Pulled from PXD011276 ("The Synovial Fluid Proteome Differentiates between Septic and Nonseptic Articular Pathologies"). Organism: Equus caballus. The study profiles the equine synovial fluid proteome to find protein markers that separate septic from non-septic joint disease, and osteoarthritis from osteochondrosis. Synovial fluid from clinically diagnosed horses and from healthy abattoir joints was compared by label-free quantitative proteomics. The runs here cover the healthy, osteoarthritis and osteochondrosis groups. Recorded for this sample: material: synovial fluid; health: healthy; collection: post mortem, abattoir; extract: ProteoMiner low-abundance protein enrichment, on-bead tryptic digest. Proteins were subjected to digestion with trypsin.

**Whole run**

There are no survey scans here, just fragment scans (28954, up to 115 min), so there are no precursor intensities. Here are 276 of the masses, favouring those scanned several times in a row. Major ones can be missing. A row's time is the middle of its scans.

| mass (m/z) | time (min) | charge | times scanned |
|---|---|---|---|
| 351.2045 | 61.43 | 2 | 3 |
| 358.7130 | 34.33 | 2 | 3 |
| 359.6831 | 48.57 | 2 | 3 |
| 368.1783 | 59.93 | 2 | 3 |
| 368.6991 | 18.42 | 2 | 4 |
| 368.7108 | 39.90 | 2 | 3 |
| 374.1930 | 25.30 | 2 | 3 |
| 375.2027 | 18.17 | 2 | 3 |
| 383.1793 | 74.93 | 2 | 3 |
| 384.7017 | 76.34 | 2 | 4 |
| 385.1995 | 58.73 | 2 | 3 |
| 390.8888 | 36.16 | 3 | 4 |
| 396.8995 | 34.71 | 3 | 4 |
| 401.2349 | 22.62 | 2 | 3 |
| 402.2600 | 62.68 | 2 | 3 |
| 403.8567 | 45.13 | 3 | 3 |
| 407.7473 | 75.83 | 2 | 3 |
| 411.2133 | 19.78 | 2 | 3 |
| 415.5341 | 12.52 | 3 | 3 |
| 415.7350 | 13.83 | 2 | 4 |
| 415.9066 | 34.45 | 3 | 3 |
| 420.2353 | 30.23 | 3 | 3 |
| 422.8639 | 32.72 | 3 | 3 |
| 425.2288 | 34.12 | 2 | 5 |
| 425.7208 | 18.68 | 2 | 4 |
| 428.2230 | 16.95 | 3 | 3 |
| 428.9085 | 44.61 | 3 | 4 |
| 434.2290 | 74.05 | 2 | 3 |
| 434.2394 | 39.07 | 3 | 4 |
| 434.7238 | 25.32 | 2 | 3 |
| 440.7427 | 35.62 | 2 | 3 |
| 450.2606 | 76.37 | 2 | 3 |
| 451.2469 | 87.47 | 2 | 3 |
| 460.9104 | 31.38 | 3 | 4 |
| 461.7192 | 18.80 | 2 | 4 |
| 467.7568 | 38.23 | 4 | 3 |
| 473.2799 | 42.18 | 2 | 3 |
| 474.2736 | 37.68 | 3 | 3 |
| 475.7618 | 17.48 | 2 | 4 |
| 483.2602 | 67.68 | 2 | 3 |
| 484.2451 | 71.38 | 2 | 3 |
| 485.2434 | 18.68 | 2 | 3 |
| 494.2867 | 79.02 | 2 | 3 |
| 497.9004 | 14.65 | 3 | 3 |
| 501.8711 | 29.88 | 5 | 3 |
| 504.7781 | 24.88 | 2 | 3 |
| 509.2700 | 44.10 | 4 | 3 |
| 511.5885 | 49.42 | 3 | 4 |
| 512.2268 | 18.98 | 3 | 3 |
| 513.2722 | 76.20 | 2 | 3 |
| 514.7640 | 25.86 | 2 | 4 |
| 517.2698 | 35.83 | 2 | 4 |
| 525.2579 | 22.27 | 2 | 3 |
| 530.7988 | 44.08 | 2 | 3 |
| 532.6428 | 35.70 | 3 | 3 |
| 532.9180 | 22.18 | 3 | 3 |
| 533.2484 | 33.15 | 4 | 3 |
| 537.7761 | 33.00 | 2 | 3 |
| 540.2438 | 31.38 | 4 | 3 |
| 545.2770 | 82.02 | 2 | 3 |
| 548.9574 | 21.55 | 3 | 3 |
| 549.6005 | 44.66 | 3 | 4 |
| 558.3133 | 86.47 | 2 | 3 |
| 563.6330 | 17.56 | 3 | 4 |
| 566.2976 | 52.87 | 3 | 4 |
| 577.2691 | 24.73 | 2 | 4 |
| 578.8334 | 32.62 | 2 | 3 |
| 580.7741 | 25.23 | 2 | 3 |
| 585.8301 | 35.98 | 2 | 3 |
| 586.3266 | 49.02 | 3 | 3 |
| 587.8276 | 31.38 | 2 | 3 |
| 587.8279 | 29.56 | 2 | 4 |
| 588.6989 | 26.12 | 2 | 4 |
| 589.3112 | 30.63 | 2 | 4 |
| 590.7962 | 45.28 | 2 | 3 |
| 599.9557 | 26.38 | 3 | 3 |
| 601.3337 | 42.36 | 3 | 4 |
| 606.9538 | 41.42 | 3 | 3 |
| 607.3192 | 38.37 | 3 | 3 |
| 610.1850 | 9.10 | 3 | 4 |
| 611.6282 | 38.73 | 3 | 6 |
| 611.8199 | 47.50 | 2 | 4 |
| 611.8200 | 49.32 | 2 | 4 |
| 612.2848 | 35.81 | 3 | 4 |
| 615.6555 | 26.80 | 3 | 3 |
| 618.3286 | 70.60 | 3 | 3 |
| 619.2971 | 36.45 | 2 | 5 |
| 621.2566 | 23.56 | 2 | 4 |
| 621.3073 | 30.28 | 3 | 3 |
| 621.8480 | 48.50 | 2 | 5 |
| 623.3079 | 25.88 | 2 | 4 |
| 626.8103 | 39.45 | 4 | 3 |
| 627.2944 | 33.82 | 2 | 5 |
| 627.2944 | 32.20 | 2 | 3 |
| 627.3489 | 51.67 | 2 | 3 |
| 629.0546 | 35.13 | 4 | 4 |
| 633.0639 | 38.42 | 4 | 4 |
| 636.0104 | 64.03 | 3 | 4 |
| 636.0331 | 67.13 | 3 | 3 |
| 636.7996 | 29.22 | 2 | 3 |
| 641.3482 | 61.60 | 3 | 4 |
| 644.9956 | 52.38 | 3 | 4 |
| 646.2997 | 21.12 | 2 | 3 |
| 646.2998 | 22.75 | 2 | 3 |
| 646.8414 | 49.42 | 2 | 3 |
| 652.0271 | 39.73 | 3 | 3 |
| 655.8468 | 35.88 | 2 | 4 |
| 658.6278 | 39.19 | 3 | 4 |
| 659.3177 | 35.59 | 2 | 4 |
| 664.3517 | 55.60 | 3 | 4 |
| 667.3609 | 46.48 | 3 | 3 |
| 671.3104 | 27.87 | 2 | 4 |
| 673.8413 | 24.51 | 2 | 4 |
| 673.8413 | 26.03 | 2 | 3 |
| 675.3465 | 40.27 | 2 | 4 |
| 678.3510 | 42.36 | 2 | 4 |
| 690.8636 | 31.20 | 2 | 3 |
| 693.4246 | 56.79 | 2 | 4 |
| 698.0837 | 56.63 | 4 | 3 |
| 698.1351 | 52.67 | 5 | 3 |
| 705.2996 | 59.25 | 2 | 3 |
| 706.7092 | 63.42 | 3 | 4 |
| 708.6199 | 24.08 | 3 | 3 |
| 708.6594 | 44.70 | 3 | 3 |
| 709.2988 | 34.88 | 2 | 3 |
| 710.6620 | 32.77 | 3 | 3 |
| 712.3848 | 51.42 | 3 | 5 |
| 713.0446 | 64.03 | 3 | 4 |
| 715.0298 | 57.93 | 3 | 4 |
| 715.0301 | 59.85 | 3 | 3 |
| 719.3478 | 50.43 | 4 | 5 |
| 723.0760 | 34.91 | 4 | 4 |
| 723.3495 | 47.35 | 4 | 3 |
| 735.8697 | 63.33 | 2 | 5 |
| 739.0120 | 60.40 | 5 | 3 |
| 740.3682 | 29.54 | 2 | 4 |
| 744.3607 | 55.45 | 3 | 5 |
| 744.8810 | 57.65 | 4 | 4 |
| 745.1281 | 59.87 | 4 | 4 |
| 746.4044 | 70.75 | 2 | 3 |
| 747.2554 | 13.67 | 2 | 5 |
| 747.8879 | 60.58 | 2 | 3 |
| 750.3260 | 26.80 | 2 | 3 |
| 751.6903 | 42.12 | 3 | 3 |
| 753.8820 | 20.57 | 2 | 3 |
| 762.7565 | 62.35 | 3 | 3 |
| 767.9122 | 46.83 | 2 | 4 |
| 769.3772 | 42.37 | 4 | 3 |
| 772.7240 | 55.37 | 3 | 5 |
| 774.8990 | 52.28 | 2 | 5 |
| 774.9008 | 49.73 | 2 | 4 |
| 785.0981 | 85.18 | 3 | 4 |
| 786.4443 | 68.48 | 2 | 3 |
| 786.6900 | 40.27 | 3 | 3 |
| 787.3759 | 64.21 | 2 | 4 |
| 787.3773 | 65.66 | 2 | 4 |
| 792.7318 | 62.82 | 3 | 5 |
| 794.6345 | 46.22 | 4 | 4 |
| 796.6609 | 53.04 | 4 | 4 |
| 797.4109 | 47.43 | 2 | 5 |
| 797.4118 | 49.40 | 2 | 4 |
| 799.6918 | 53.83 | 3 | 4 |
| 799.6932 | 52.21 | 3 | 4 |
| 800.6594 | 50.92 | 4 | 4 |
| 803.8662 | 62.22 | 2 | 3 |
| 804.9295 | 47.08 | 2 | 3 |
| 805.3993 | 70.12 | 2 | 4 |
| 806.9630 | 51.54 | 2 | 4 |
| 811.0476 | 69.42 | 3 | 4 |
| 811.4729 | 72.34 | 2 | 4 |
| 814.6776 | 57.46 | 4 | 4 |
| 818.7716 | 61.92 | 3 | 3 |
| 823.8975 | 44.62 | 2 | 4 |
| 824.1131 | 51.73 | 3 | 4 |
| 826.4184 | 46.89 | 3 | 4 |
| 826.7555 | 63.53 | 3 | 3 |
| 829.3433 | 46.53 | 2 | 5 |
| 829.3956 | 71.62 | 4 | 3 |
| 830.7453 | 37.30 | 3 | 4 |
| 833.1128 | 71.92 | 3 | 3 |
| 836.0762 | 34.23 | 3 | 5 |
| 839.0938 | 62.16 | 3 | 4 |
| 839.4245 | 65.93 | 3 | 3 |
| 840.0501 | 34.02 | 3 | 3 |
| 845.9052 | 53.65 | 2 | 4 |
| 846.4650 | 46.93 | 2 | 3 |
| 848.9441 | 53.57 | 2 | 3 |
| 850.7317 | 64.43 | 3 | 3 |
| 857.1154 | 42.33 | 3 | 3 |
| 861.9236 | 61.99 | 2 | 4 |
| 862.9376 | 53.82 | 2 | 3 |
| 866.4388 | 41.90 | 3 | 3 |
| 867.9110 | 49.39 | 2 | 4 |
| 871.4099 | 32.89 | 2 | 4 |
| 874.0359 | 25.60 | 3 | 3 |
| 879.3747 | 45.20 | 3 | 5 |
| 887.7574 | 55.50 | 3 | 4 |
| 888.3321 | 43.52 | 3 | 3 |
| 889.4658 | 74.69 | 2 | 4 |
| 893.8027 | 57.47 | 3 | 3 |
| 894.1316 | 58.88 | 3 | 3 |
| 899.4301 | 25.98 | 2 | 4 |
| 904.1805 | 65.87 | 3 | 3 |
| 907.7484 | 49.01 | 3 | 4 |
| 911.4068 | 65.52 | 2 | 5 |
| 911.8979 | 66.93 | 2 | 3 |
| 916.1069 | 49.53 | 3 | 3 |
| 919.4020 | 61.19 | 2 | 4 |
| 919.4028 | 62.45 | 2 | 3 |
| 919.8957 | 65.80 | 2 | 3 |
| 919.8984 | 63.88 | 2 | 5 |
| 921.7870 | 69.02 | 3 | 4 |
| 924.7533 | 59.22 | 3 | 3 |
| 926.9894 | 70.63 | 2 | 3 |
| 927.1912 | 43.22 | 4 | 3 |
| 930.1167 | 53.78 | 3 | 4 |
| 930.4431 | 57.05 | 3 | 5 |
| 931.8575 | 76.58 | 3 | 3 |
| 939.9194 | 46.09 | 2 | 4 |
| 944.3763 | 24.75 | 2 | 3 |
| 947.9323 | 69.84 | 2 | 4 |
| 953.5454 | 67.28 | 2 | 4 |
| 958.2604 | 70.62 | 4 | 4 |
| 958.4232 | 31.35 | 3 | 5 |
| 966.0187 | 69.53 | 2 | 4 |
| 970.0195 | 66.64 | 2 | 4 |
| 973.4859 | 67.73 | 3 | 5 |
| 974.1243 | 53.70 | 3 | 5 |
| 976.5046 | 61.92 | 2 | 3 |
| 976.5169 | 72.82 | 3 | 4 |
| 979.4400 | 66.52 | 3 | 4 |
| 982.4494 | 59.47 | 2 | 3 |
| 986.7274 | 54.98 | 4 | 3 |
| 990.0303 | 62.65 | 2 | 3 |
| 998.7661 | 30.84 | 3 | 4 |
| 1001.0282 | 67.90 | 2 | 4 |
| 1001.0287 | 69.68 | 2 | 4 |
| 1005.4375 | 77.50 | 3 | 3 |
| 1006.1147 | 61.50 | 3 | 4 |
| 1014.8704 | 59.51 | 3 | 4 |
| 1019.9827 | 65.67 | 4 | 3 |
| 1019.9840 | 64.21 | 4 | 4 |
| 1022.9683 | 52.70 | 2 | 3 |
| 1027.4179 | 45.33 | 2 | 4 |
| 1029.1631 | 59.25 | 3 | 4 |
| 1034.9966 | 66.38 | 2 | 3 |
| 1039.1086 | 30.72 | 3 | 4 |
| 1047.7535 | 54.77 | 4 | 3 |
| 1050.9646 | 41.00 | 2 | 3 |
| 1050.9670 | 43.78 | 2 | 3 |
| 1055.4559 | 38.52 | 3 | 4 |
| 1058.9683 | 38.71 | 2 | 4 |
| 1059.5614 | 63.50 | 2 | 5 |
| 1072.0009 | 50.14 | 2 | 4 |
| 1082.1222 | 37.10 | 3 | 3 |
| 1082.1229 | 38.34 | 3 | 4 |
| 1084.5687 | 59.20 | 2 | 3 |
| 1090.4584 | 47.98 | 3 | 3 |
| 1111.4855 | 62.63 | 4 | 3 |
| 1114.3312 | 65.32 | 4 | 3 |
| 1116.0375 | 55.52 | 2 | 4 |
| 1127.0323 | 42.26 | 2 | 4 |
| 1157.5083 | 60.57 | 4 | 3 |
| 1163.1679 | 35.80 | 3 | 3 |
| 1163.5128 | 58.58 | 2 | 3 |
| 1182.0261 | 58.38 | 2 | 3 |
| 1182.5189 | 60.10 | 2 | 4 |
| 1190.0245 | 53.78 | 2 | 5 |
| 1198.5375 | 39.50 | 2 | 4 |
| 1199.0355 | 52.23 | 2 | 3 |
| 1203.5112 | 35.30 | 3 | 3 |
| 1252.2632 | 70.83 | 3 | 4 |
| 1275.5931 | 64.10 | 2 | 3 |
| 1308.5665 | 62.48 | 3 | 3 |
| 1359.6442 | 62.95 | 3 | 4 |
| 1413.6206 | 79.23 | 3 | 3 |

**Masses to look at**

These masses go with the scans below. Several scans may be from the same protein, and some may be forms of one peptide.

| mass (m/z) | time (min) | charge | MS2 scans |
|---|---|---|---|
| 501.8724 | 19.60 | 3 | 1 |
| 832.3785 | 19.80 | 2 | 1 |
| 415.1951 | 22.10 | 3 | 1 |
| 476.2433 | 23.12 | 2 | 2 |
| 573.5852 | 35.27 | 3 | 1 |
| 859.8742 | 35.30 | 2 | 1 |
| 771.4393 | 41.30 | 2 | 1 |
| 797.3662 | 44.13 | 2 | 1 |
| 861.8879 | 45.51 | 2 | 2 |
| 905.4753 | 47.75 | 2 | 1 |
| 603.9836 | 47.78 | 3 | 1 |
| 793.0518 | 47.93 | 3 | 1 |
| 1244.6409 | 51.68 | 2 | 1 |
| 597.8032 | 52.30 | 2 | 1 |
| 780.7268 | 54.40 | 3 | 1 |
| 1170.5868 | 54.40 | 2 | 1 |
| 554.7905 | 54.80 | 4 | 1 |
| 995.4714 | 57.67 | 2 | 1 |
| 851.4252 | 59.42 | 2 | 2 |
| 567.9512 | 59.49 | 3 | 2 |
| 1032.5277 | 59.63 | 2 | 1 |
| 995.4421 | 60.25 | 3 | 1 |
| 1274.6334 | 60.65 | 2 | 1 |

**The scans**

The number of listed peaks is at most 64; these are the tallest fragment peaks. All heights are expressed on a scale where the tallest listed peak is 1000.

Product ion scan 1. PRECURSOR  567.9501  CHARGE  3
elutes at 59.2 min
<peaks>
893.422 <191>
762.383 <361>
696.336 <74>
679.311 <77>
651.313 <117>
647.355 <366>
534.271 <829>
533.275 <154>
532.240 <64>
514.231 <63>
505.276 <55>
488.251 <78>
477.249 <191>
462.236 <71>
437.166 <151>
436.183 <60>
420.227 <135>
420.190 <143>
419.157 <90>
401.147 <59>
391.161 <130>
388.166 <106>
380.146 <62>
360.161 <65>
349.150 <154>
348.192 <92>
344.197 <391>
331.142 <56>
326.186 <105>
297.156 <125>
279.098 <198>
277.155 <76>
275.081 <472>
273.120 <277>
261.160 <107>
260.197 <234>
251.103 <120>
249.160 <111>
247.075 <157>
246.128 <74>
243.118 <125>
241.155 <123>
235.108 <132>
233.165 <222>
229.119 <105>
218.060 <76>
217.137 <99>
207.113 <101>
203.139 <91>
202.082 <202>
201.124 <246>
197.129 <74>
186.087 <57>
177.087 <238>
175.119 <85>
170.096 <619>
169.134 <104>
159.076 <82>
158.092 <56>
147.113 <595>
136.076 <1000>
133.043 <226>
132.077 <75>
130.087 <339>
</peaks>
Proposed sequence: LFSNAYLMDLGGC[Carbamidomethyl]LK
ID confidence: almost certain, 99%
What each peak is: 147.113 y1, 260.197 y2, 420.227 y3, 477.249 y4, 534.271 y5, 647.355 y6, 762.383 y7, 893.422 y8, 261.160 b2, 348.192 b3, 462.236 b4, 533.275 b5, 696.336 b6, 130.087 y1-NH3, 679.311 b6-NH3, 233.165 a2, 505.276 a5, 158.092 internal-NA-CO, 186.087 internal-NA, 201.124 internal-DL-CO, 202.082 internal-SN, 207.113 internal-FS-CO, 218.060 internal-GC[Carbamidomethyl], 229.119 internal-DL, 235.108 internal-FS, 247.075 internal-MD, 249.160 internal-YL-CO, 273.120 internal-SNA, 275.081 internal-GGC[Carbamidomethyl], 277.155 internal-YL, 331.142 internal-GC[Carbamidomethyl]L, 349.150 internal-FSN, 360.161 internal-LMD, 388.166 internal-LGGC[Carbamidomethyl], 420.190 internal-FSNA, 436.183 internal-SNAY, 133.043 C(cam) immonium, 136.076 Y immonium

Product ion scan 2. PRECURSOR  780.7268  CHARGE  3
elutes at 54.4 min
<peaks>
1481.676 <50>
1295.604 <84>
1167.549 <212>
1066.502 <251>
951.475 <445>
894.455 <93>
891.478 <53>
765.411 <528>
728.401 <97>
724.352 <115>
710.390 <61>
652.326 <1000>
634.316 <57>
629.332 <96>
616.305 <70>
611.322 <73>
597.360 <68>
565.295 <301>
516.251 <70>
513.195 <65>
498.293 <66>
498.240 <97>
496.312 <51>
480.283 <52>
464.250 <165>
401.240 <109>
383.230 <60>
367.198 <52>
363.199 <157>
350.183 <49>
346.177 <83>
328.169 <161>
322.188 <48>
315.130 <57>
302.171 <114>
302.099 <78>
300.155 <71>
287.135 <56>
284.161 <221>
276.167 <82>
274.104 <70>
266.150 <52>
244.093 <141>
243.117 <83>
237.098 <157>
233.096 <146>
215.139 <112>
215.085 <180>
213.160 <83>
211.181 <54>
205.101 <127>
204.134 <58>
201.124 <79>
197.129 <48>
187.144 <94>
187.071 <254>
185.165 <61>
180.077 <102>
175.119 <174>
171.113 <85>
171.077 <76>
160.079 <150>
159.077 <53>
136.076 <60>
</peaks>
Proposed sequence: MTISTLVLGEGATDGEISTTSTR
ID confidence: almost certain, 99%
What each peak is: 175.119 y1, 276.167 y2, 363.199 y3, 464.250 y4, 565.295 y5, 652.326 y6, 765.411 y7, 894.455 y8, 951.475 y9, 1066.502 y10, 1167.549 y11, 1295.604 y13, 1481.676 y15, 233.096 b2, 346.177 b3, 634.316 y6-H2O, 215.085 b2-H2O, 328.169 b3-H2O, 516.251 b5-H2O, 629.332 b6-H2O, 728.401 b7-H2O, 205.101 a2, 159.077 internal-GE-CO, 171.113 internal-LG, 185.165 internal-LV-CO, 187.071 internal-GE, 187.144 internal-TI-CO, 197.129 internal-TI-H2O, 201.124 internal-IS, 213.160 internal-LV, 215.139 internal-TI, 244.093 internal-GEG, 274.104 internal-TDG, 284.161 internal-TIS-H2O, 300.155 internal-LGE, 302.099 internal-DGE, 302.171 internal-TIS, 315.130 internal-GEGA, 401.240 internal-STLV

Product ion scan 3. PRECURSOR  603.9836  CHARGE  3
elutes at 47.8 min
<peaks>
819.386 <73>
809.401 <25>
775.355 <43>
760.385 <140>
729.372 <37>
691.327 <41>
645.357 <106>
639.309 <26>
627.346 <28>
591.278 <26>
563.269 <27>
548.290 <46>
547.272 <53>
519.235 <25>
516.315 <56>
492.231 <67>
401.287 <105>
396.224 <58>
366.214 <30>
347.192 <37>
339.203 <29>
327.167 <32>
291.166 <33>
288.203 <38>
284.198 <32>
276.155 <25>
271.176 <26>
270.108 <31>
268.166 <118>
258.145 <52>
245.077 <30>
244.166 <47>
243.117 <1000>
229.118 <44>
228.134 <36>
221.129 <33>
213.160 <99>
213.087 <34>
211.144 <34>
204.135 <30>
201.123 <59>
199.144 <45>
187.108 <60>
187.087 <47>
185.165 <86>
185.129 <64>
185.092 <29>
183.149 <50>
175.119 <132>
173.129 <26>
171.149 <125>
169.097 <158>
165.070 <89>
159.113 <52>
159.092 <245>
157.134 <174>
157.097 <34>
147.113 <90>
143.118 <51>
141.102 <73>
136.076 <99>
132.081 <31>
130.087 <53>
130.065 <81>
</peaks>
Proposed sequence: ALPAVQQDNLDEDLIR
ID confidence: almost certain, 99%
What each peak is: 175.119 y1, 288.203 y2, 401.287 y3, 516.315 y4, 645.357 y5, 760.385 y6, 729.372 y12^2+, 185.129 b2, 271.176 y2-NH3, 627.346 y5-H2O, 157.134 a2

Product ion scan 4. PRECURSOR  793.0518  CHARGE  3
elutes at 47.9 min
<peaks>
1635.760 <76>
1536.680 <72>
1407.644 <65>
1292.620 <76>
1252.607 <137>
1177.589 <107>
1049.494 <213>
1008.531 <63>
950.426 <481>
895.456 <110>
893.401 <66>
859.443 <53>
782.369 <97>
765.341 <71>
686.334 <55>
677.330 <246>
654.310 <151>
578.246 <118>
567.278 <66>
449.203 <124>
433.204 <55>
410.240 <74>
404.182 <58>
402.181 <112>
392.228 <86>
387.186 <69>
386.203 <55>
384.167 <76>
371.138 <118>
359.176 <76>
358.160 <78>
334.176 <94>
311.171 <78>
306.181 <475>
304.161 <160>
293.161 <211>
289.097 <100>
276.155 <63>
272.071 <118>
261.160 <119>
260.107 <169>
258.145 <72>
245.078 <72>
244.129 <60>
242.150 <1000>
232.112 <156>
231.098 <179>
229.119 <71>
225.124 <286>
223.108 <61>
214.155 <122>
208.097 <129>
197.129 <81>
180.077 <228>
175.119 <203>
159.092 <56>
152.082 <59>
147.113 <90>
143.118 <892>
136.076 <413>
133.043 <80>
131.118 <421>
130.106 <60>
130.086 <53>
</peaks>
Proposed sequence: LQIQC[Carbamidomethyl]VVEDDKVGTDMLEER
ID confidence: almost certain, 99%
What each peak is: 175.119 y1, 304.161 y2, 433.204 y3, 677.330 y5, 893.401 y7, 950.426 y8, 1049.494 y9, 1177.589 y10, 1292.620 y11, 1407.644 y12, 1536.680 y13, 1635.760 y14, 242.150 b2, 225.124 b2-NH3, 214.155 a2, 258.145 internal-VGT, 359.176 internal-C[Carbamidomethyl]VV, 402.181 internal-IQC[Carbamidomethyl], 133.043 C(cam) immonium

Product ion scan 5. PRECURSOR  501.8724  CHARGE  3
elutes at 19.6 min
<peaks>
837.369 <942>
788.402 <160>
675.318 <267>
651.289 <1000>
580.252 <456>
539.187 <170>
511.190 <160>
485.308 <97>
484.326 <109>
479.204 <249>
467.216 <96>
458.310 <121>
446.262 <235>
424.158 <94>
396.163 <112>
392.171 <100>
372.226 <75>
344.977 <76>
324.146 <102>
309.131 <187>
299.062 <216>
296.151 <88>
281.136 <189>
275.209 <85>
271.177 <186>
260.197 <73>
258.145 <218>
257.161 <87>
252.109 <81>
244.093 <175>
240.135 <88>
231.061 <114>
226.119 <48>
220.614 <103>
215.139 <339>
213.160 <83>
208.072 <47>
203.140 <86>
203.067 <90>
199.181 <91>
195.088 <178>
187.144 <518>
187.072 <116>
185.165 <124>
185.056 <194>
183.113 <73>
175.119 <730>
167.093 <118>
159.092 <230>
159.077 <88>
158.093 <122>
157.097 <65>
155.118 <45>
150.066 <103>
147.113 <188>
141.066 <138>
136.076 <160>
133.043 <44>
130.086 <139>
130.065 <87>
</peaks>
Proposed sequence: GADDGGGHWATSGC[Carbamidomethyl]R
ID confidence: almost certain, 99%
What each peak is: 175.119 y1, 392.171 y3, 479.204 y4, 580.252 y5, 651.289 y6, 837.369 y7, 244.093 b3, 158.093 y1-NH3, 252.109 internal-GGH, 309.131 internal-GGGH, 133.043 C(cam) immonium, 159.092 W immonium

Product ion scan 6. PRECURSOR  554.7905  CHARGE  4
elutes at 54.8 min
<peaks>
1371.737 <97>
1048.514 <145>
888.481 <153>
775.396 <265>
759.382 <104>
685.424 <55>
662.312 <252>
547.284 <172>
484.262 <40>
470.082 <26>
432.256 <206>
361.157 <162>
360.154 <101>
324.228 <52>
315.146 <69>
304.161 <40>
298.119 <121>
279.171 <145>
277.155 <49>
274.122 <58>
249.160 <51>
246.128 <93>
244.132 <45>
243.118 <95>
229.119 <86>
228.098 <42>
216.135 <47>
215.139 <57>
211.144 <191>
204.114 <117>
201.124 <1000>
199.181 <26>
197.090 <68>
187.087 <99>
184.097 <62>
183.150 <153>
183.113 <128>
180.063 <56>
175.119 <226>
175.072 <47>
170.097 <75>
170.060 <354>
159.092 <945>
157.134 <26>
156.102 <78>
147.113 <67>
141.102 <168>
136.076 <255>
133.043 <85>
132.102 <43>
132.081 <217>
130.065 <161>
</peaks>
Proposed sequence: DLWQSSKPLIC[Carbamidomethyl]LLDDKER
ID confidence: almost certain, 99%
What each peak is: 175.119 y1, 304.161 y2, 432.256 y3, 547.284 y4, 662.312 y5, 775.396 y6, 888.481 y7, 1048.514 y8, 1371.737 y11, 229.119 b2, 201.124 a2, 175.072 internal-SS, 183.150 internal-PL-CO, 211.144 internal-PL, 216.135 internal-SK, 246.128 internal-IC[Carbamidomethyl]-CO, 274.122 internal-IC[Carbamidomethyl], 315.146 internal-WQ, 324.228 internal-PLI, 484.262 internal-PLIC[Carbamidomethyl], 133.043 C(cam) immonium, 159.092 W immonium

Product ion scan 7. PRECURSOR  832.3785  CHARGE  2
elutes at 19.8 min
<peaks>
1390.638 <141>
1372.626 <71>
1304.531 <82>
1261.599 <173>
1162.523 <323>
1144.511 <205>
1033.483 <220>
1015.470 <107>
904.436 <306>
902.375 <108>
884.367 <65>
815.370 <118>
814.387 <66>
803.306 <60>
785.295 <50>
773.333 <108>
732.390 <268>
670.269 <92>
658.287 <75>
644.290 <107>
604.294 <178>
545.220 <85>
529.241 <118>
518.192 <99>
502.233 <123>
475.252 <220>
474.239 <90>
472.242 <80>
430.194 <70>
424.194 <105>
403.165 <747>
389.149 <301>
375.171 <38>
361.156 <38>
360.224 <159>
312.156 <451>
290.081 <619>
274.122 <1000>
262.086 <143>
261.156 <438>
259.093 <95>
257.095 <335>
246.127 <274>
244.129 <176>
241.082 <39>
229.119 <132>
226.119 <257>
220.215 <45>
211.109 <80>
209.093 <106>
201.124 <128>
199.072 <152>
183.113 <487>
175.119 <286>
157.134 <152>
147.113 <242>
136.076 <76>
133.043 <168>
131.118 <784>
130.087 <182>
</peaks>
Proposed sequence: LC[Carbamidomethyl]EVEEGDKEDVNK
ID confidence: almost certain, 99%
What each peak is: 147.113 y1, 261.156 y2, 360.224 y3, 475.252 y4, 604.294 y5, 732.390 y6, 904.436 y8, 1033.483 y9, 1162.523 y10, 1261.599 y11, 1390.638 y12, 274.122 b2, 403.165 b3, 502.233 b4, 1304.531 b11, 130.087 y1-NH3, 244.129 y2-NH3, 1015.470 y9-H2O, 1144.511 y10-H2O, 1372.626 y12-H2O, 246.127 a2, 375.171 a3, 474.239 a4, 201.124 internal-EV-CO, 211.109 internal-EV-H2O, 229.119 internal-EV, 241.082 internal-EE-H2O, 259.093 internal-EE, 262.086 internal-C[Carbamidomethyl]E-CO, 290.081 internal-C[Carbamidomethyl]E, 389.149 internal-C[Carbamidomethyl]EV, 430.194 internal-EGDK, 472.242 internal-KEDV, 518.192 internal-C[Carbamidomethyl]EVE, 133.043 C(cam) immonium

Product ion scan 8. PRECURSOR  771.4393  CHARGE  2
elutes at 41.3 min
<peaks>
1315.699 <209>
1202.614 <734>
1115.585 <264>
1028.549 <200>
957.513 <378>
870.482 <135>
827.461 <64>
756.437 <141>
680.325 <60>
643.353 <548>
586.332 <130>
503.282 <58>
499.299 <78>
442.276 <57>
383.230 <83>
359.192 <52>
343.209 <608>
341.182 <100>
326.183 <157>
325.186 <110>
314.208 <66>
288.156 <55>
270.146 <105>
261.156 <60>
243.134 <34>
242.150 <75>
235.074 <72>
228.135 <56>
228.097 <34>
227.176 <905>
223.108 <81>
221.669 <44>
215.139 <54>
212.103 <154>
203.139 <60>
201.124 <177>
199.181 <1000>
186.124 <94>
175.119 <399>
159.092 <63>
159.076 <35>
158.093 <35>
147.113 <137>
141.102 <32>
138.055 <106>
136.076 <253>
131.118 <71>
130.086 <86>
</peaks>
Proposed sequence: LLISSASNLGSGVPAR
ID confidence: almost certain, 99%
What each peak is: 175.119 y1, 343.209 y3, 442.276 y4, 499.299 y5, 586.332 y6, 643.353 y7, 756.437 y8, 870.482 y9, 957.513 y10, 1028.549 y11, 1115.585 y12, 1202.614 y13, 1315.699 y14, 227.176 b2, 158.093 y1-NH3, 326.183 y3-NH3, 199.181 a2, 159.076 internal-SA, 201.124 internal-IS, 228.135 internal-NL, 270.146 internal-ISS-H2O, 288.156 internal-ISS, 314.208 internal-LIS, 325.186 internal-GVPA, 341.182 internal-SGVP, 359.192 internal-ISSA

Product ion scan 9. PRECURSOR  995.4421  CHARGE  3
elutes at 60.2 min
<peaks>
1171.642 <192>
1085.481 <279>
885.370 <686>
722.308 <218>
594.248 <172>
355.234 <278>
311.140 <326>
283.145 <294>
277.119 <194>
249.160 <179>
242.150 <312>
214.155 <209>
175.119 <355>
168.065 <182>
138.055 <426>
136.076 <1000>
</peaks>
Proposed sequence: QLIIEDPYYGNDSDFETVYQQC[Carbamidomethyl]MR
ID confidence: highly likely, 90%
What each peak is: 175.119 y1, 594.248 y4, 722.308 y5, 885.370 y6, 1085.481 y8, 242.150 b2, 355.234 b3, 214.155 a2, 277.119 internal-FE, 136.076 Y immonium

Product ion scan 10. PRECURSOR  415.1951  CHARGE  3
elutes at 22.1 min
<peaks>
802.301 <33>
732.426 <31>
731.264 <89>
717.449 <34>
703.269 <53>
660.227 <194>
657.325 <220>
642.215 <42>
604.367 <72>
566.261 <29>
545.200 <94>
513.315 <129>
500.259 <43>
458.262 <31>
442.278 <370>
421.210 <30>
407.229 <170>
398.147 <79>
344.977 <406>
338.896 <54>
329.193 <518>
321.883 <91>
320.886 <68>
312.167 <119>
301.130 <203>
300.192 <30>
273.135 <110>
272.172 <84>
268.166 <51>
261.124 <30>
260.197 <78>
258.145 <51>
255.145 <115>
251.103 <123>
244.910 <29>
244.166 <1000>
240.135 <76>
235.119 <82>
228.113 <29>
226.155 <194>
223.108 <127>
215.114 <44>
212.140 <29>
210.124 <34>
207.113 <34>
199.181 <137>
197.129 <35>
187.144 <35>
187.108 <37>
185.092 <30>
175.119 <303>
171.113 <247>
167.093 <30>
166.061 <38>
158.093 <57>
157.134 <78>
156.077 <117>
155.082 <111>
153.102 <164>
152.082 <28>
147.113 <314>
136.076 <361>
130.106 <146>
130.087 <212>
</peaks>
Proposed sequence: HYDEDAAIGPR
ID confidence: almost certain, 99%
What each peak is: 175.119 y1, 272.172 y2, 329.193 y3, 442.278 y4, 513.315 y5, 301.130 b2, 545.200 b4, 660.227 b5, 731.264 b6, 802.301 b7, 158.093 y1-NH3, 255.145 y2-NH3, 312.167 y3-NH3, 398.147 b3-H2O, 642.215 b5-H2O, 273.135 a2, 703.269 a6, 268.166 internal-IGP, 136.076 Y immonium

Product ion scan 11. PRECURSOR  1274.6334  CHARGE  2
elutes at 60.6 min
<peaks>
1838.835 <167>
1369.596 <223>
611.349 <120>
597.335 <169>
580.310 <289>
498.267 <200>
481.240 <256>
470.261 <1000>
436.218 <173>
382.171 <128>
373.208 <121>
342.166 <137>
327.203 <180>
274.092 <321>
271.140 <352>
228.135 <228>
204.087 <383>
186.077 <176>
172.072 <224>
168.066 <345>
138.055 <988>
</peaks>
Proposed sequence: GNVQVVIPFLTESYNSSQDPPEK
ID confidence: highly likely, 90%
What each peak is: 373.208 y3, 470.261 y4, 1838.835 y16, 172.072 b2, 271.140 b3, 498.267 b5, 597.335 b6, 382.171 b4-NH3, 481.240 b5-NH3, 580.310 b6-NH3, 228.135 internal-VQ, 327.203 internal-VQV

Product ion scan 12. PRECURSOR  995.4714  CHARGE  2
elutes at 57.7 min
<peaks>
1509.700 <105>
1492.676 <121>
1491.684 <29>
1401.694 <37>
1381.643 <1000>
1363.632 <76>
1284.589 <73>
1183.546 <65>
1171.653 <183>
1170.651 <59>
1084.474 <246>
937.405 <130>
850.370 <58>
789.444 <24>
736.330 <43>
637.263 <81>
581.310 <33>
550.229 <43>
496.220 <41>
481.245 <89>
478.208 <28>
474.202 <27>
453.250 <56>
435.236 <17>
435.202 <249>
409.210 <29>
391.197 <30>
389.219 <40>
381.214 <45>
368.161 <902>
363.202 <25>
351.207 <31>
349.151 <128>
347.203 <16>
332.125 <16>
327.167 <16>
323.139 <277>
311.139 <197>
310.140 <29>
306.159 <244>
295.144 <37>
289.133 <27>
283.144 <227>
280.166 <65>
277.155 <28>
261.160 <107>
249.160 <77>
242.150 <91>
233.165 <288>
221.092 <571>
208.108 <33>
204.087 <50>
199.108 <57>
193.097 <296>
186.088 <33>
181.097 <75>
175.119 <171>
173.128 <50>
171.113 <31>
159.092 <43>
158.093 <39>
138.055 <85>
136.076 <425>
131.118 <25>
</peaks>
Proposed sequence: GYFIQPTVFSNVSDEMR
ID confidence: almost certain, 99%
What each peak is: 175.119 y1, 306.159 y2, 435.202 y3, 550.229 y4, 637.263 y5, 736.330 y6, 850.370 y7, 937.405 y8, 1084.474 y9, 1183.546 y10, 1284.589 y11, 1381.643 y12, 1509.700 y13, 221.092 b2, 368.161 b3, 481.245 b4, 158.093 y1-NH3, 289.133 y2-NH3, 1363.632 y12-H2O, 1491.684 y13-H2O, 1492.676 y13-NH3, 193.097 a2, 453.250 a4, 171.113 internal-PT-CO, 181.097 internal-PT-H2O, 199.108 internal-PT, 233.165 internal-FI-CO, 242.150 internal-IQ, 261.160 internal-FI, 327.167 internal-QPT, 349.151 internal-FSN, 389.219 internal-FIQ, 136.076 Y immonium
Likely interfering peptide: FYYIDDPNGLEVTITAR, charge 2, m/z 994.00; its peaks: 311.139 b2, 347.203 y3, 474.202 b3, 789.444 y7, 1170.651 y11

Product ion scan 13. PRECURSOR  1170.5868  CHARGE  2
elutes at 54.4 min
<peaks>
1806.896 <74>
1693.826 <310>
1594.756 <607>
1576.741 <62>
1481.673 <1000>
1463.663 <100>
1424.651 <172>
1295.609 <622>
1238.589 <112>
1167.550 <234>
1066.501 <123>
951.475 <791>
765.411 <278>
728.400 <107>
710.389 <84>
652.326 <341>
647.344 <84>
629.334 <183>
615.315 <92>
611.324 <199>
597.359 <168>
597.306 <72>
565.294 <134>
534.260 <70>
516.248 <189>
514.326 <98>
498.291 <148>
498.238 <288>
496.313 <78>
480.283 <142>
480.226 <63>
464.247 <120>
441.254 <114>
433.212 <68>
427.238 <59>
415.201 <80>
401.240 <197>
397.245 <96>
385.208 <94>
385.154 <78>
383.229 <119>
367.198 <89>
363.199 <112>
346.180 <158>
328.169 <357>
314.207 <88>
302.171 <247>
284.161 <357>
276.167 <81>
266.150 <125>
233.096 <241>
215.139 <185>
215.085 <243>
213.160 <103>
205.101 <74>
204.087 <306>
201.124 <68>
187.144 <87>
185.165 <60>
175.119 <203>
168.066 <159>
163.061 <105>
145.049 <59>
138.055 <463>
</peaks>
Same neutral mass as scan 2, at another charge and at about the same time. Shared peaks include that scan's y5, y6, y7, y9, y10, y11, y13 and y15.
Proposed sequence: MTISTLVLGEGATDGEISTTSTR
ID confidence: almost certain, 99%
What each peak is: 175.119 y1, 276.167 y2, 363.199 y3, 464.247 y4, 565.294 y5, 652.326 y6, 765.411 y7, 951.475 y9, 1066.501 y10, 1167.550 y11, 1238.589 y12, 1295.609 y13, 1424.651 y14, 1481.673 y15, 1594.756 y16, 1693.826 y17, 1806.896 y18, 233.096 b2, 346.180 b3, 433.212 b4, 534.260 b5, 647.344 b6, 1463.663 y15-H2O, 1576.741 y16-H2O, 215.085 b2-H2O, 328.169 b3-H2O, 415.201 b4-H2O, 516.248 b5-H2O, 629.334 b6-H2O, 728.400 b7-H2O, 205.101 a2, 185.165 internal-LV-CO, 187.144 internal-TI-CO, 201.124 internal-IS, 213.160 internal-LV, 215.139 internal-TI, 284.161 internal-TIS-H2O, 302.171 internal-TIS, 314.207 internal-TLV, 401.240 internal-STLV

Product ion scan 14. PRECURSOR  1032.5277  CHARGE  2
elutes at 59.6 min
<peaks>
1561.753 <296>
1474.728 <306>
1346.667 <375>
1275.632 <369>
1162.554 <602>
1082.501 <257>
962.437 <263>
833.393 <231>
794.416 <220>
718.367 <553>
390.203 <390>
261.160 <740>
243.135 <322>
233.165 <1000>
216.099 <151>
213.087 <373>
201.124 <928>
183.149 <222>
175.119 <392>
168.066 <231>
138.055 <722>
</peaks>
Proposed sequence: FLELSGAALSLEDC[Carbamidomethyl]AQIAR
ID confidence: almost certain, 99%
What each peak is: 175.119 y1, 833.393 y7, 962.437 y8, 1162.554 y10, 1275.632 y11, 1474.728 y14, 1561.753 y15, 261.160 b2, 390.203 b3, 718.367 b7, 1346.667 b13, 233.165 a2, 201.124 internal-LS, 216.099 internal-SGA, 243.135 internal-LE

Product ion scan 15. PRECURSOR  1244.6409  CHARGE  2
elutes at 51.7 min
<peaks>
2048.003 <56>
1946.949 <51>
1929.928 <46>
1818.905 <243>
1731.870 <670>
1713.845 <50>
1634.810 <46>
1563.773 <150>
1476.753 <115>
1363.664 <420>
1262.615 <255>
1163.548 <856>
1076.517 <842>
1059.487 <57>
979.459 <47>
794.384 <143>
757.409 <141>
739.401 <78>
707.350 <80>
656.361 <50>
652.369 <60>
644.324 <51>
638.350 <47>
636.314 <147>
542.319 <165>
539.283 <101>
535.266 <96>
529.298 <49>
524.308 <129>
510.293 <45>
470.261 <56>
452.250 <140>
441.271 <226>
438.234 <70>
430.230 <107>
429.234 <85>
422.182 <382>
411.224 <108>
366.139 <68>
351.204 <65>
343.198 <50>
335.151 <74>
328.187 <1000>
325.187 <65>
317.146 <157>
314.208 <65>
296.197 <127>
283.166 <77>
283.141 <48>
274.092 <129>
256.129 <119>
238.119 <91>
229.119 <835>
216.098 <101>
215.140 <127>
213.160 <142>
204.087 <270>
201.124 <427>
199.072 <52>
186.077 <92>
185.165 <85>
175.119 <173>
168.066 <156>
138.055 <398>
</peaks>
Proposed sequence: DIVLTQSPASLTVSPGQSATISC[Carbamidomethyl]R
ID confidence: almost certain, 99%
What each peak is: 175.119 y1, 335.151 y2, 422.182 y3, 535.266 y4, 636.314 y5, 707.350 y6, 794.384 y7, 979.459 y9, 1076.517 y10, 1163.548 y11, 1262.615 y12, 1363.664 y13, 1476.753 y14, 1563.773 y15, 1634.810 y16, 1731.870 y17, 1818.905 y18, 1946.949 y19, 2048.003 y20, 229.119 b2, 328.187 b3, 441.271 b4, 542.319 b5, 757.409 b7, 1059.487 y10-NH3, 1713.845 y17-H2O, 1929.928 y19-NH3, 524.308 b5-H2O, 652.369 b6-H2O, 739.401 b7-H2O, 201.124 a2, 185.165 internal-IV-CO, 213.160 internal-IV, 215.140 internal-LT, 216.098 internal-QS, 238.119 internal-SPA-H2O, 256.129 internal-SPA, 283.141 internal-PGQ, 296.197 internal-VLT-H2O, 314.208 internal-VLT, 317.146 internal-TQS, 325.187 internal-LTQ-H2O, 343.198 internal-LTQ, 430.230 internal-LTQS, 470.261 internal-PASLT

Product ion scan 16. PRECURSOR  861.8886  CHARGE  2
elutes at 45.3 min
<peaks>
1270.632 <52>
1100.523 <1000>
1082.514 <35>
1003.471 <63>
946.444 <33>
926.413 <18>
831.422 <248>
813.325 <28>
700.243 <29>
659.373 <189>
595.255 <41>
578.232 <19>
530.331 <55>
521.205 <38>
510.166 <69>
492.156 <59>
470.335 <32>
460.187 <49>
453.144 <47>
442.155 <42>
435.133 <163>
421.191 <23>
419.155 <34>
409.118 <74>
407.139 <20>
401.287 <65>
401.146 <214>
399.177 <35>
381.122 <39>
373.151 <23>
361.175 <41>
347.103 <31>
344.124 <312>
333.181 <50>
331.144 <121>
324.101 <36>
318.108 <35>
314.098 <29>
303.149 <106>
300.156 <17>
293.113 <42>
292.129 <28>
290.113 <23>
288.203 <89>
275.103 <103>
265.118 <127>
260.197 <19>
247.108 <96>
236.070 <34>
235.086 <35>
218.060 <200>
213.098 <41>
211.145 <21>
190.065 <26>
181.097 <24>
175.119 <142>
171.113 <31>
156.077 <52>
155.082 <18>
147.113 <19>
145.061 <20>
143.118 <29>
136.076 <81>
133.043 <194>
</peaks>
Proposed sequence: EYC[Carbamidomethyl]GIPGDGDEELLR
ID confidence: almost certain, 99%
What each peak is: 175.119 y1, 288.203 y2, 401.287 y3, 530.331 y4, 659.373 y5, 831.422 y7, 946.444 y8, 1003.471 y9, 1100.523 y10, 1270.632 y12, 293.113 b2, 453.144 b3, 510.166 b4, 1082.514 y10-H2O, 275.103 b2-H2O, 435.133 b3-H2O, 492.156 b4-H2O, 265.118 a2, 143.118 internal-GI-CO, 155.082 internal-PG, 171.113 internal-GI, 190.065 internal-C[Carbamidomethyl]G-CO, 211.145 internal-IP, 218.060 internal-C[Carbamidomethyl]G, 324.101 internal-YC[Carbamidomethyl], 331.144 internal-C[Carbamidomethyl]GI, 381.122 internal-YC[Carbamidomethyl]G, 442.155 internal-PGDGD, 133.043 C(cam) immonium, 136.076 Y immonium

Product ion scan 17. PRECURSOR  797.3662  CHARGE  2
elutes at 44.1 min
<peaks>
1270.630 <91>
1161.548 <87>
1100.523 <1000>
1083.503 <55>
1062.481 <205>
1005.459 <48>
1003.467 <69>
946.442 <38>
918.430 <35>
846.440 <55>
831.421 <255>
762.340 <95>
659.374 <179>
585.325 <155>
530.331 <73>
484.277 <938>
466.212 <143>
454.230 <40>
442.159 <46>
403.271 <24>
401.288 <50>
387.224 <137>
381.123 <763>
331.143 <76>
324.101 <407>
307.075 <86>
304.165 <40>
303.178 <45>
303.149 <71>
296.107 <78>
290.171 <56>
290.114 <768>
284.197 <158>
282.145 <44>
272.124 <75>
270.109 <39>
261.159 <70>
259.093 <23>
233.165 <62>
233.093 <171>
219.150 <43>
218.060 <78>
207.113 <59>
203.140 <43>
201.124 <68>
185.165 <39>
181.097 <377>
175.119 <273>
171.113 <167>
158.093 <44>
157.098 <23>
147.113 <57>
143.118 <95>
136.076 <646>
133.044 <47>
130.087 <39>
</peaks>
Compared with scan 16, this peptide measures about 129.04 Da lighter. Recurring here: scan 16's y3, y4, y5, y7, y8, y9, y10 and y12. Moved by the same mass: that scan's b3 to 324.101 (b2 here), b4 to 381.123 (b3 here).
Proposed sequence: YC[Carbamidomethyl]GIPGDGDEELLR
ID confidence: almost certain, 99%
What each peak is: 175.119 y1, 401.288 y3, 530.331 y4, 659.374 y5, 831.421 y7, 946.442 y8, 1003.467 y9, 1100.523 y10, 1270.630 y12, 324.101 b2, 381.123 b3, 158.093 y1-NH3, 1083.503 y10-NH3, 296.107 a2, 143.118 internal-GI-CO, 171.113 internal-GI, 218.060 internal-C[Carbamidomethyl]G, 259.093 internal-EE, 270.109 internal-PGD, 331.143 internal-C[Carbamidomethyl]GI, 442.159 internal-PGDGD, 133.044 C(cam) immonium, 136.076 Y immonium

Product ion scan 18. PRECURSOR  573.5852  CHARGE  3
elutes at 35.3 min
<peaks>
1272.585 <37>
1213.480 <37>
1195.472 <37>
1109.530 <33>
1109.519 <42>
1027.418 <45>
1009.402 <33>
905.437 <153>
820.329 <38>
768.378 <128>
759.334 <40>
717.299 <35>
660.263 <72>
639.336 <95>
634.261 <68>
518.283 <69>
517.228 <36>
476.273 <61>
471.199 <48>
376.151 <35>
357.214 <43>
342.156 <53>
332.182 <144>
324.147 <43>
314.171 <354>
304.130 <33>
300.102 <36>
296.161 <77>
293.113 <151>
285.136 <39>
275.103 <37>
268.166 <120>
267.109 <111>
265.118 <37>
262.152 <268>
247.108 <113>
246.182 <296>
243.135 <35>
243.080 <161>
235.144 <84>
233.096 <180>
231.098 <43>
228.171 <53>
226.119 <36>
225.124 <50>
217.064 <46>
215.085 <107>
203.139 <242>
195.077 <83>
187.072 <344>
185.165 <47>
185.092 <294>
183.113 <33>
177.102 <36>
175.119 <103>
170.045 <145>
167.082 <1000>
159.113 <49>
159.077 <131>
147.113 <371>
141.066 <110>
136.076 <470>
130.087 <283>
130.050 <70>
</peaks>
Proposed sequence: EMGEYGFHEYTEVK
ID confidence: almost certain, 99%
What each peak is: 147.113 y1, 246.182 y2, 476.273 y4, 639.336 y5, 768.378 y6, 905.437 y7, 1109.530 y9, 1272.585 y10, 130.087 y1-NH3, 228.171 y2-H2O, 357.214 y3-H2O, 243.080 b2-H2O, 300.102 b3-H2O, 233.096 a2, 342.156 internal-GFH, 471.199 internal-GFHE, 136.076 Y immonium

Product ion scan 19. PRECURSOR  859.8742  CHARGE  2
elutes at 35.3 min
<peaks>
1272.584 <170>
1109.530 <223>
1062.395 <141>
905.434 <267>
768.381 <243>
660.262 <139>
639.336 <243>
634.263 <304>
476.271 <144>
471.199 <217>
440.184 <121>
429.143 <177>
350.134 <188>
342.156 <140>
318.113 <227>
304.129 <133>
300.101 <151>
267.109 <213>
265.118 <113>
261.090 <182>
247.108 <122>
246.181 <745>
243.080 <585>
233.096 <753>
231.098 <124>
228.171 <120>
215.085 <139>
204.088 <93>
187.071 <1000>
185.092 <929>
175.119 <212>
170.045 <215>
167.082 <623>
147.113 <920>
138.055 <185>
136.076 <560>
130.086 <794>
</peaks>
Same neutral mass as scan 18, at another charge and at about the same time. Shared peaks include that scan's y1, y2, y4, y5, y6, y7, y9 and y10.
Proposed sequence: EMGEYGFHEYTEVK
ID confidence: almost certain, 99%
What each peak is: 147.113 y1, 246.181 y2, 476.271 y4, 639.336 y5, 768.381 y6, 905.434 y7, 1109.530 y9, 1272.584 y10, 261.090 b2, 318.113 b3, 130.086 y1-NH3, 228.171 y2-H2O, 243.080 b2-H2O, 300.101 b3-H2O, 429.143 b4-H2O, 1062.395 b9-H2O, 233.096 a2, 187.071 internal-GE, 231.098 internal-TE, 247.108 internal-YT-H2O, 265.118 internal-YT, 267.109 internal-HE, 342.156 internal-GFH, 350.134 internal-GEY, 471.199 internal-GFHE, 136.076 Y immonium

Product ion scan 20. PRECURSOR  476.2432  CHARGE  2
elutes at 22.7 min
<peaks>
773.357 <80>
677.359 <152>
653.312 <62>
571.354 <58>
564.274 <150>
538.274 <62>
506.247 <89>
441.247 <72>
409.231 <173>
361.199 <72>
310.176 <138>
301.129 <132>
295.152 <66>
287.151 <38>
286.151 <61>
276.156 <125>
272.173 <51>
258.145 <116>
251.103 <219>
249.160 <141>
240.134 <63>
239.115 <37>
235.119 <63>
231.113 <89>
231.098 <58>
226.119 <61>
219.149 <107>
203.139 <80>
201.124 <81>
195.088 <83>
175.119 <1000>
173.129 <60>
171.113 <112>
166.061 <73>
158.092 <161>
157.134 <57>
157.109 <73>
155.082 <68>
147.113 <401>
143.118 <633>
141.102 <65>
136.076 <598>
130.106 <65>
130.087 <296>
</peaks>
Proposed sequence: AVQFTEEK
ID confidence: more likely than not, 75%
Other candidates: something unlisted (less likely, 25%)
What each peak is: 147.113 y1, 276.156 y2, 506.247 y4, 653.312 y5, 171.113 b2, 130.087 y1-NH3, 258.145 y2-H2O, 143.118 a2

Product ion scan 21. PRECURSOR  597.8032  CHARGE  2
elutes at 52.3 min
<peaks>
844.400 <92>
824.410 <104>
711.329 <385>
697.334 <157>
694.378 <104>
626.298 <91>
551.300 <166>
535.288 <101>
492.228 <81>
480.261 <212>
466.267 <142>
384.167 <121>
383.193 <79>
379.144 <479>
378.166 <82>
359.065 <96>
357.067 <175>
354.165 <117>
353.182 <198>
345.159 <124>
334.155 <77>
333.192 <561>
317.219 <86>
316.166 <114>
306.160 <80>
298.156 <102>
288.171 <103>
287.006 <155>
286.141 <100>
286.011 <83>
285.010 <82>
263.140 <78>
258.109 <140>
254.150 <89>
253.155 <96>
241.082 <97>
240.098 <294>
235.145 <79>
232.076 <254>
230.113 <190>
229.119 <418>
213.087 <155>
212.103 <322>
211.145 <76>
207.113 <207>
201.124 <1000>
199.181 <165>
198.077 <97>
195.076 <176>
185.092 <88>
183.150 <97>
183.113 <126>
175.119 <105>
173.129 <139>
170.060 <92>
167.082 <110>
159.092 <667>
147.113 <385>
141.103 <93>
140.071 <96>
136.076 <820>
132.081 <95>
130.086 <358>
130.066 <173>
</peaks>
Proposed sequence: QELIC[Carbamidomethyl]AFWK
ID confidence: almost certain, 99%
What each peak is: 147.113 y1, 333.192 y2, 480.261 y3, 551.300 y4, 711.329 y5, 824.410 y6, 258.109 b2, 130.086 y1-NH3, 316.166 y2-NH3, 240.098 b2-H2O, 241.082 b2-NH3, 353.182 b3-H2O, 354.165 b3-NH3, 466.267 b4-H2O, 626.298 b5-H2O, 697.334 b6-H2O, 844.400 b7-H2O, 230.113 a2, 345.159 internal-IC[Carbamidomethyl]A, 379.144 internal-C[Carbamidomethyl]AF, 492.228 internal-IC[Carbamidomethyl]AF, 159.092 W immonium

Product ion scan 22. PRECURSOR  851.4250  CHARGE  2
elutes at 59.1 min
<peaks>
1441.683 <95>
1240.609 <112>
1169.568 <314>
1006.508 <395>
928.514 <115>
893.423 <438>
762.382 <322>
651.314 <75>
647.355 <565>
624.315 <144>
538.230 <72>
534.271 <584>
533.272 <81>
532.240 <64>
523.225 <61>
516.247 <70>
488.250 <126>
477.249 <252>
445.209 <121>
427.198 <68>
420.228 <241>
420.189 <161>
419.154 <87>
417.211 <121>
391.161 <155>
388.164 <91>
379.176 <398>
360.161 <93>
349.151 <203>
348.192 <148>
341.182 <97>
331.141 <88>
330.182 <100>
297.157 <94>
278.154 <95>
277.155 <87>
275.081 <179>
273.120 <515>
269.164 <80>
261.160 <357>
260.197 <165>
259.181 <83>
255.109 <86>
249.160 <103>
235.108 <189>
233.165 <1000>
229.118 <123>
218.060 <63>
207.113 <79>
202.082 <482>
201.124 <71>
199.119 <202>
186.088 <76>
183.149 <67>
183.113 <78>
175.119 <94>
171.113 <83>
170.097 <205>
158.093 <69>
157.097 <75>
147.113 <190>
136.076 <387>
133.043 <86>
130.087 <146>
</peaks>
The same neutral mass as scan 1, at another charge and at about the same time. Recurring here: that scan's y1, y2, y3, y4, y5, y6, y7 and y8.
Proposed sequence: LFSNAYLMDLGGC[Carbamidomethyl]LK
ID confidence: almost certain, 99%
What each peak is: 147.113 y1, 260.197 y2, 420.228 y3, 477.249 y4, 534.271 y5, 647.355 y6, 762.382 y7, 893.423 y8, 1006.508 y9, 1169.568 y10, 1240.609 y11, 1441.683 y13, 261.160 b2, 348.192 b3, 533.272 b5, 130.087 y1-NH3, 330.182 b3-H2O, 445.209 b4-NH3, 516.247 b5-NH3, 233.165 a2, 158.093 internal-NA-CO, 171.113 internal-LG, 186.088 internal-NA, 201.124 internal-DL-CO, 202.082 internal-SN, 207.113 internal-FS-CO, 218.060 internal-GC[Carbamidomethyl], 229.118 internal-DL, 235.108 internal-FS, 249.160 internal-YL-CO, 255.109 internal-SNA-H2O, 273.120 internal-SNA, 275.081 internal-GGC[Carbamidomethyl], 277.155 internal-YL, 331.141 internal-GC[Carbamidomethyl]L, 349.151 internal-FSN, 360.161 internal-LMD, 388.164 internal-LGGC[Carbamidomethyl], 420.189 internal-FSNA, 523.225 internal-YLMD, 133.043 C(cam) immonium, 136.076 Y immonium

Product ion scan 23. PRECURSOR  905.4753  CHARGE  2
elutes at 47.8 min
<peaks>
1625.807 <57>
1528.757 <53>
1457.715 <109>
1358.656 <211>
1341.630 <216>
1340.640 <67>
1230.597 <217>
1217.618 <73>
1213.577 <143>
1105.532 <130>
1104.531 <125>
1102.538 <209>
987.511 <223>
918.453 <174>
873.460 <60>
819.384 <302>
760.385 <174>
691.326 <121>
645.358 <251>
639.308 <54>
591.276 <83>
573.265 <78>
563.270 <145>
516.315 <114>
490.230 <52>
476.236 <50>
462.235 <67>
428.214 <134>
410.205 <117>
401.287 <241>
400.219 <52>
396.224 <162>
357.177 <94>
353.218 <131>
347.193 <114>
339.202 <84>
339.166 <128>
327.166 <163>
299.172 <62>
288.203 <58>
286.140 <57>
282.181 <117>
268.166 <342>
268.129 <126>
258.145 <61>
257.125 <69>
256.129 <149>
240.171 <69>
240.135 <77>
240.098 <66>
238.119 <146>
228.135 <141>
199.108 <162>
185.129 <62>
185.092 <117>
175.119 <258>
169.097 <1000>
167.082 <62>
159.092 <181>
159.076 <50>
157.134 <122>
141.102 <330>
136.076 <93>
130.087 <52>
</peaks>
The same neutral mass as scan 3, at another charge and at about the same time. Shared peaks include that scan's b2, y1, y2, y3, y4, y5 and y6.
Proposed sequence: ALPAVQQDNLDEDLIR
ID confidence: almost certain, 99%
What each peak is: 175.119 y1, 288.203 y2, 401.287 y3, 516.315 y4, 645.358 y5, 760.385 y6, 873.460 y7, 987.511 y8, 1102.538 y9, 1230.597 y10, 1358.656 y11, 1457.715 y12, 1528.757 y13, 1625.807 y14, 185.129 b2, 282.181 b3, 353.218 b4, 1213.577 y10-NH3, 1340.640 y11-H2O, 1341.630 y11-NH3, 157.134 a2, 268.166 internal-PAV, 299.172 internal-AVQ, 396.224 internal-PAVQ, 639.308 internal-PAVQQD

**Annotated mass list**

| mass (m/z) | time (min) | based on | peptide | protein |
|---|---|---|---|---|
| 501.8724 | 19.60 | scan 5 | GADDGGGHWATSGC[Carbamidomethyl]R | ADGRE5 |
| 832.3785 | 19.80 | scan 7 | LC[Carbamidomethyl]EVEEGDKEDVNK | ALDH1A1 |
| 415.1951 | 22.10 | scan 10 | HYDEDAAIGPR | ECRG4 augurin (A0A9L0SGK4) |
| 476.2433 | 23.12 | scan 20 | AVQFTEEK (uncertain) | SH3GLB1, if the peptide is right |
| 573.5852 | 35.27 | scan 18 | EMGEYGFHEYTEVK | ALDH1A1 |
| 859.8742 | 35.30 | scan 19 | EMGEYGFHEYTEVK | ALDH1A1 |
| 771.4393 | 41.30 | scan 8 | LLISSASNLGSGVPAR | Ig-like domain-containing protein (F6TED1) |
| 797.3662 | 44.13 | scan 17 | YC[Carbamidomethyl]GIPGDGDEELLR | AMBP |
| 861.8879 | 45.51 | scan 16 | EYC[Carbamidomethyl]GIPGDGDEELLR | AMBP |
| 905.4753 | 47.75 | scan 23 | ALPAVQQDNLDEDLIR | UBA1 |
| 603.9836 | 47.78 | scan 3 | ALPAVQQDNLDEDLIR | UBA1 |
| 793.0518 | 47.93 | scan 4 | LQIQC[Carbamidomethyl]VVEDDKVGTDMLEER | EEF1B2 |
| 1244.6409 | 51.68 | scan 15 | DIVLTQSPASLTVSPGQSATISC[Carbamidomethyl]R | Ig-like domain-containing protein (F6TED1) |
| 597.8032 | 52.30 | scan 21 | QELIC[Carbamidomethyl]AFWK | ADGRE5 |
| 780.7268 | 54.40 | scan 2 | MTISTLVLGEGATDGEISTTSTR | AMBP |
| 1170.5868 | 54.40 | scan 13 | MTISTLVLGEGATDGEISTTSTR | AMBP |
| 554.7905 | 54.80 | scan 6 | DLWQSSKPLIC[Carbamidomethyl]LLDDKER | GVIN1 |
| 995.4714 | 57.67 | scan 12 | GYFIQPTVFSNVSDEMR | ALDH1A1 |
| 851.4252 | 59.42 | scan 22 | LFSNAYLMDLGGC[Carbamidomethyl]LK | ALDH1A1 |
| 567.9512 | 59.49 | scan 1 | LFSNAYLMDLGGC[Carbamidomethyl]LK | ALDH1A1 |
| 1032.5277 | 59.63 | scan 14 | FLELSGAALSLEDC[Carbamidomethyl]AQIAR | GVIN1 |
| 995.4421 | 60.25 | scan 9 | QLIIEDPYYGNDSDFETVYQQC[Carbamidomethyl]MR | ACP1 |
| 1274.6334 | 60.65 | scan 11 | GNVQVVIPFLTESYNSSQDPPEK | UBA1 |

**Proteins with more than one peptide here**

- Scans 1, 7, 12, 18, 19 and 22: 4 peptides of Aldehyde dehydrogenase 1A1 (ALDH1A1, P15437). These scans cover residues 49-62, 114-128, 379-395 and 477-490 of its 501 residues.
- Scans 2, 13, 16 and 17: 3 peptides of Protein AMBP (AMBP, A0A5F5PEG5). These scans cover residues 63-85 and 335-349 of its 352 residues.
- Scans 3, 11 and 23: 2 peptides of Ubiquitin-like modifier-activating enzyme 1 (UBA1, A0A9L0SGW6). These scans cover residues 329-344 and 565-587 of its 1018 residues.
- Scans 5 and 21: 2 peptides of Adhesion G protein-coupled receptor E5 (ADGRE5, F6T9B3). These scans cover residues 517-540 of its 860 residues.
- Scans 6 and 14: 2 peptides of Interferon-induced very large GTPase 1-like protein (GVIN1, L7MRH6). These scans cover residues 136-153 and 186-204 of its 290 residues.
- Scans 8 and 15: 2 peptides of Ig-like domain-containing protein (F6TED1). These scans cover residues 21-44 and 76-91 of its 142 residues.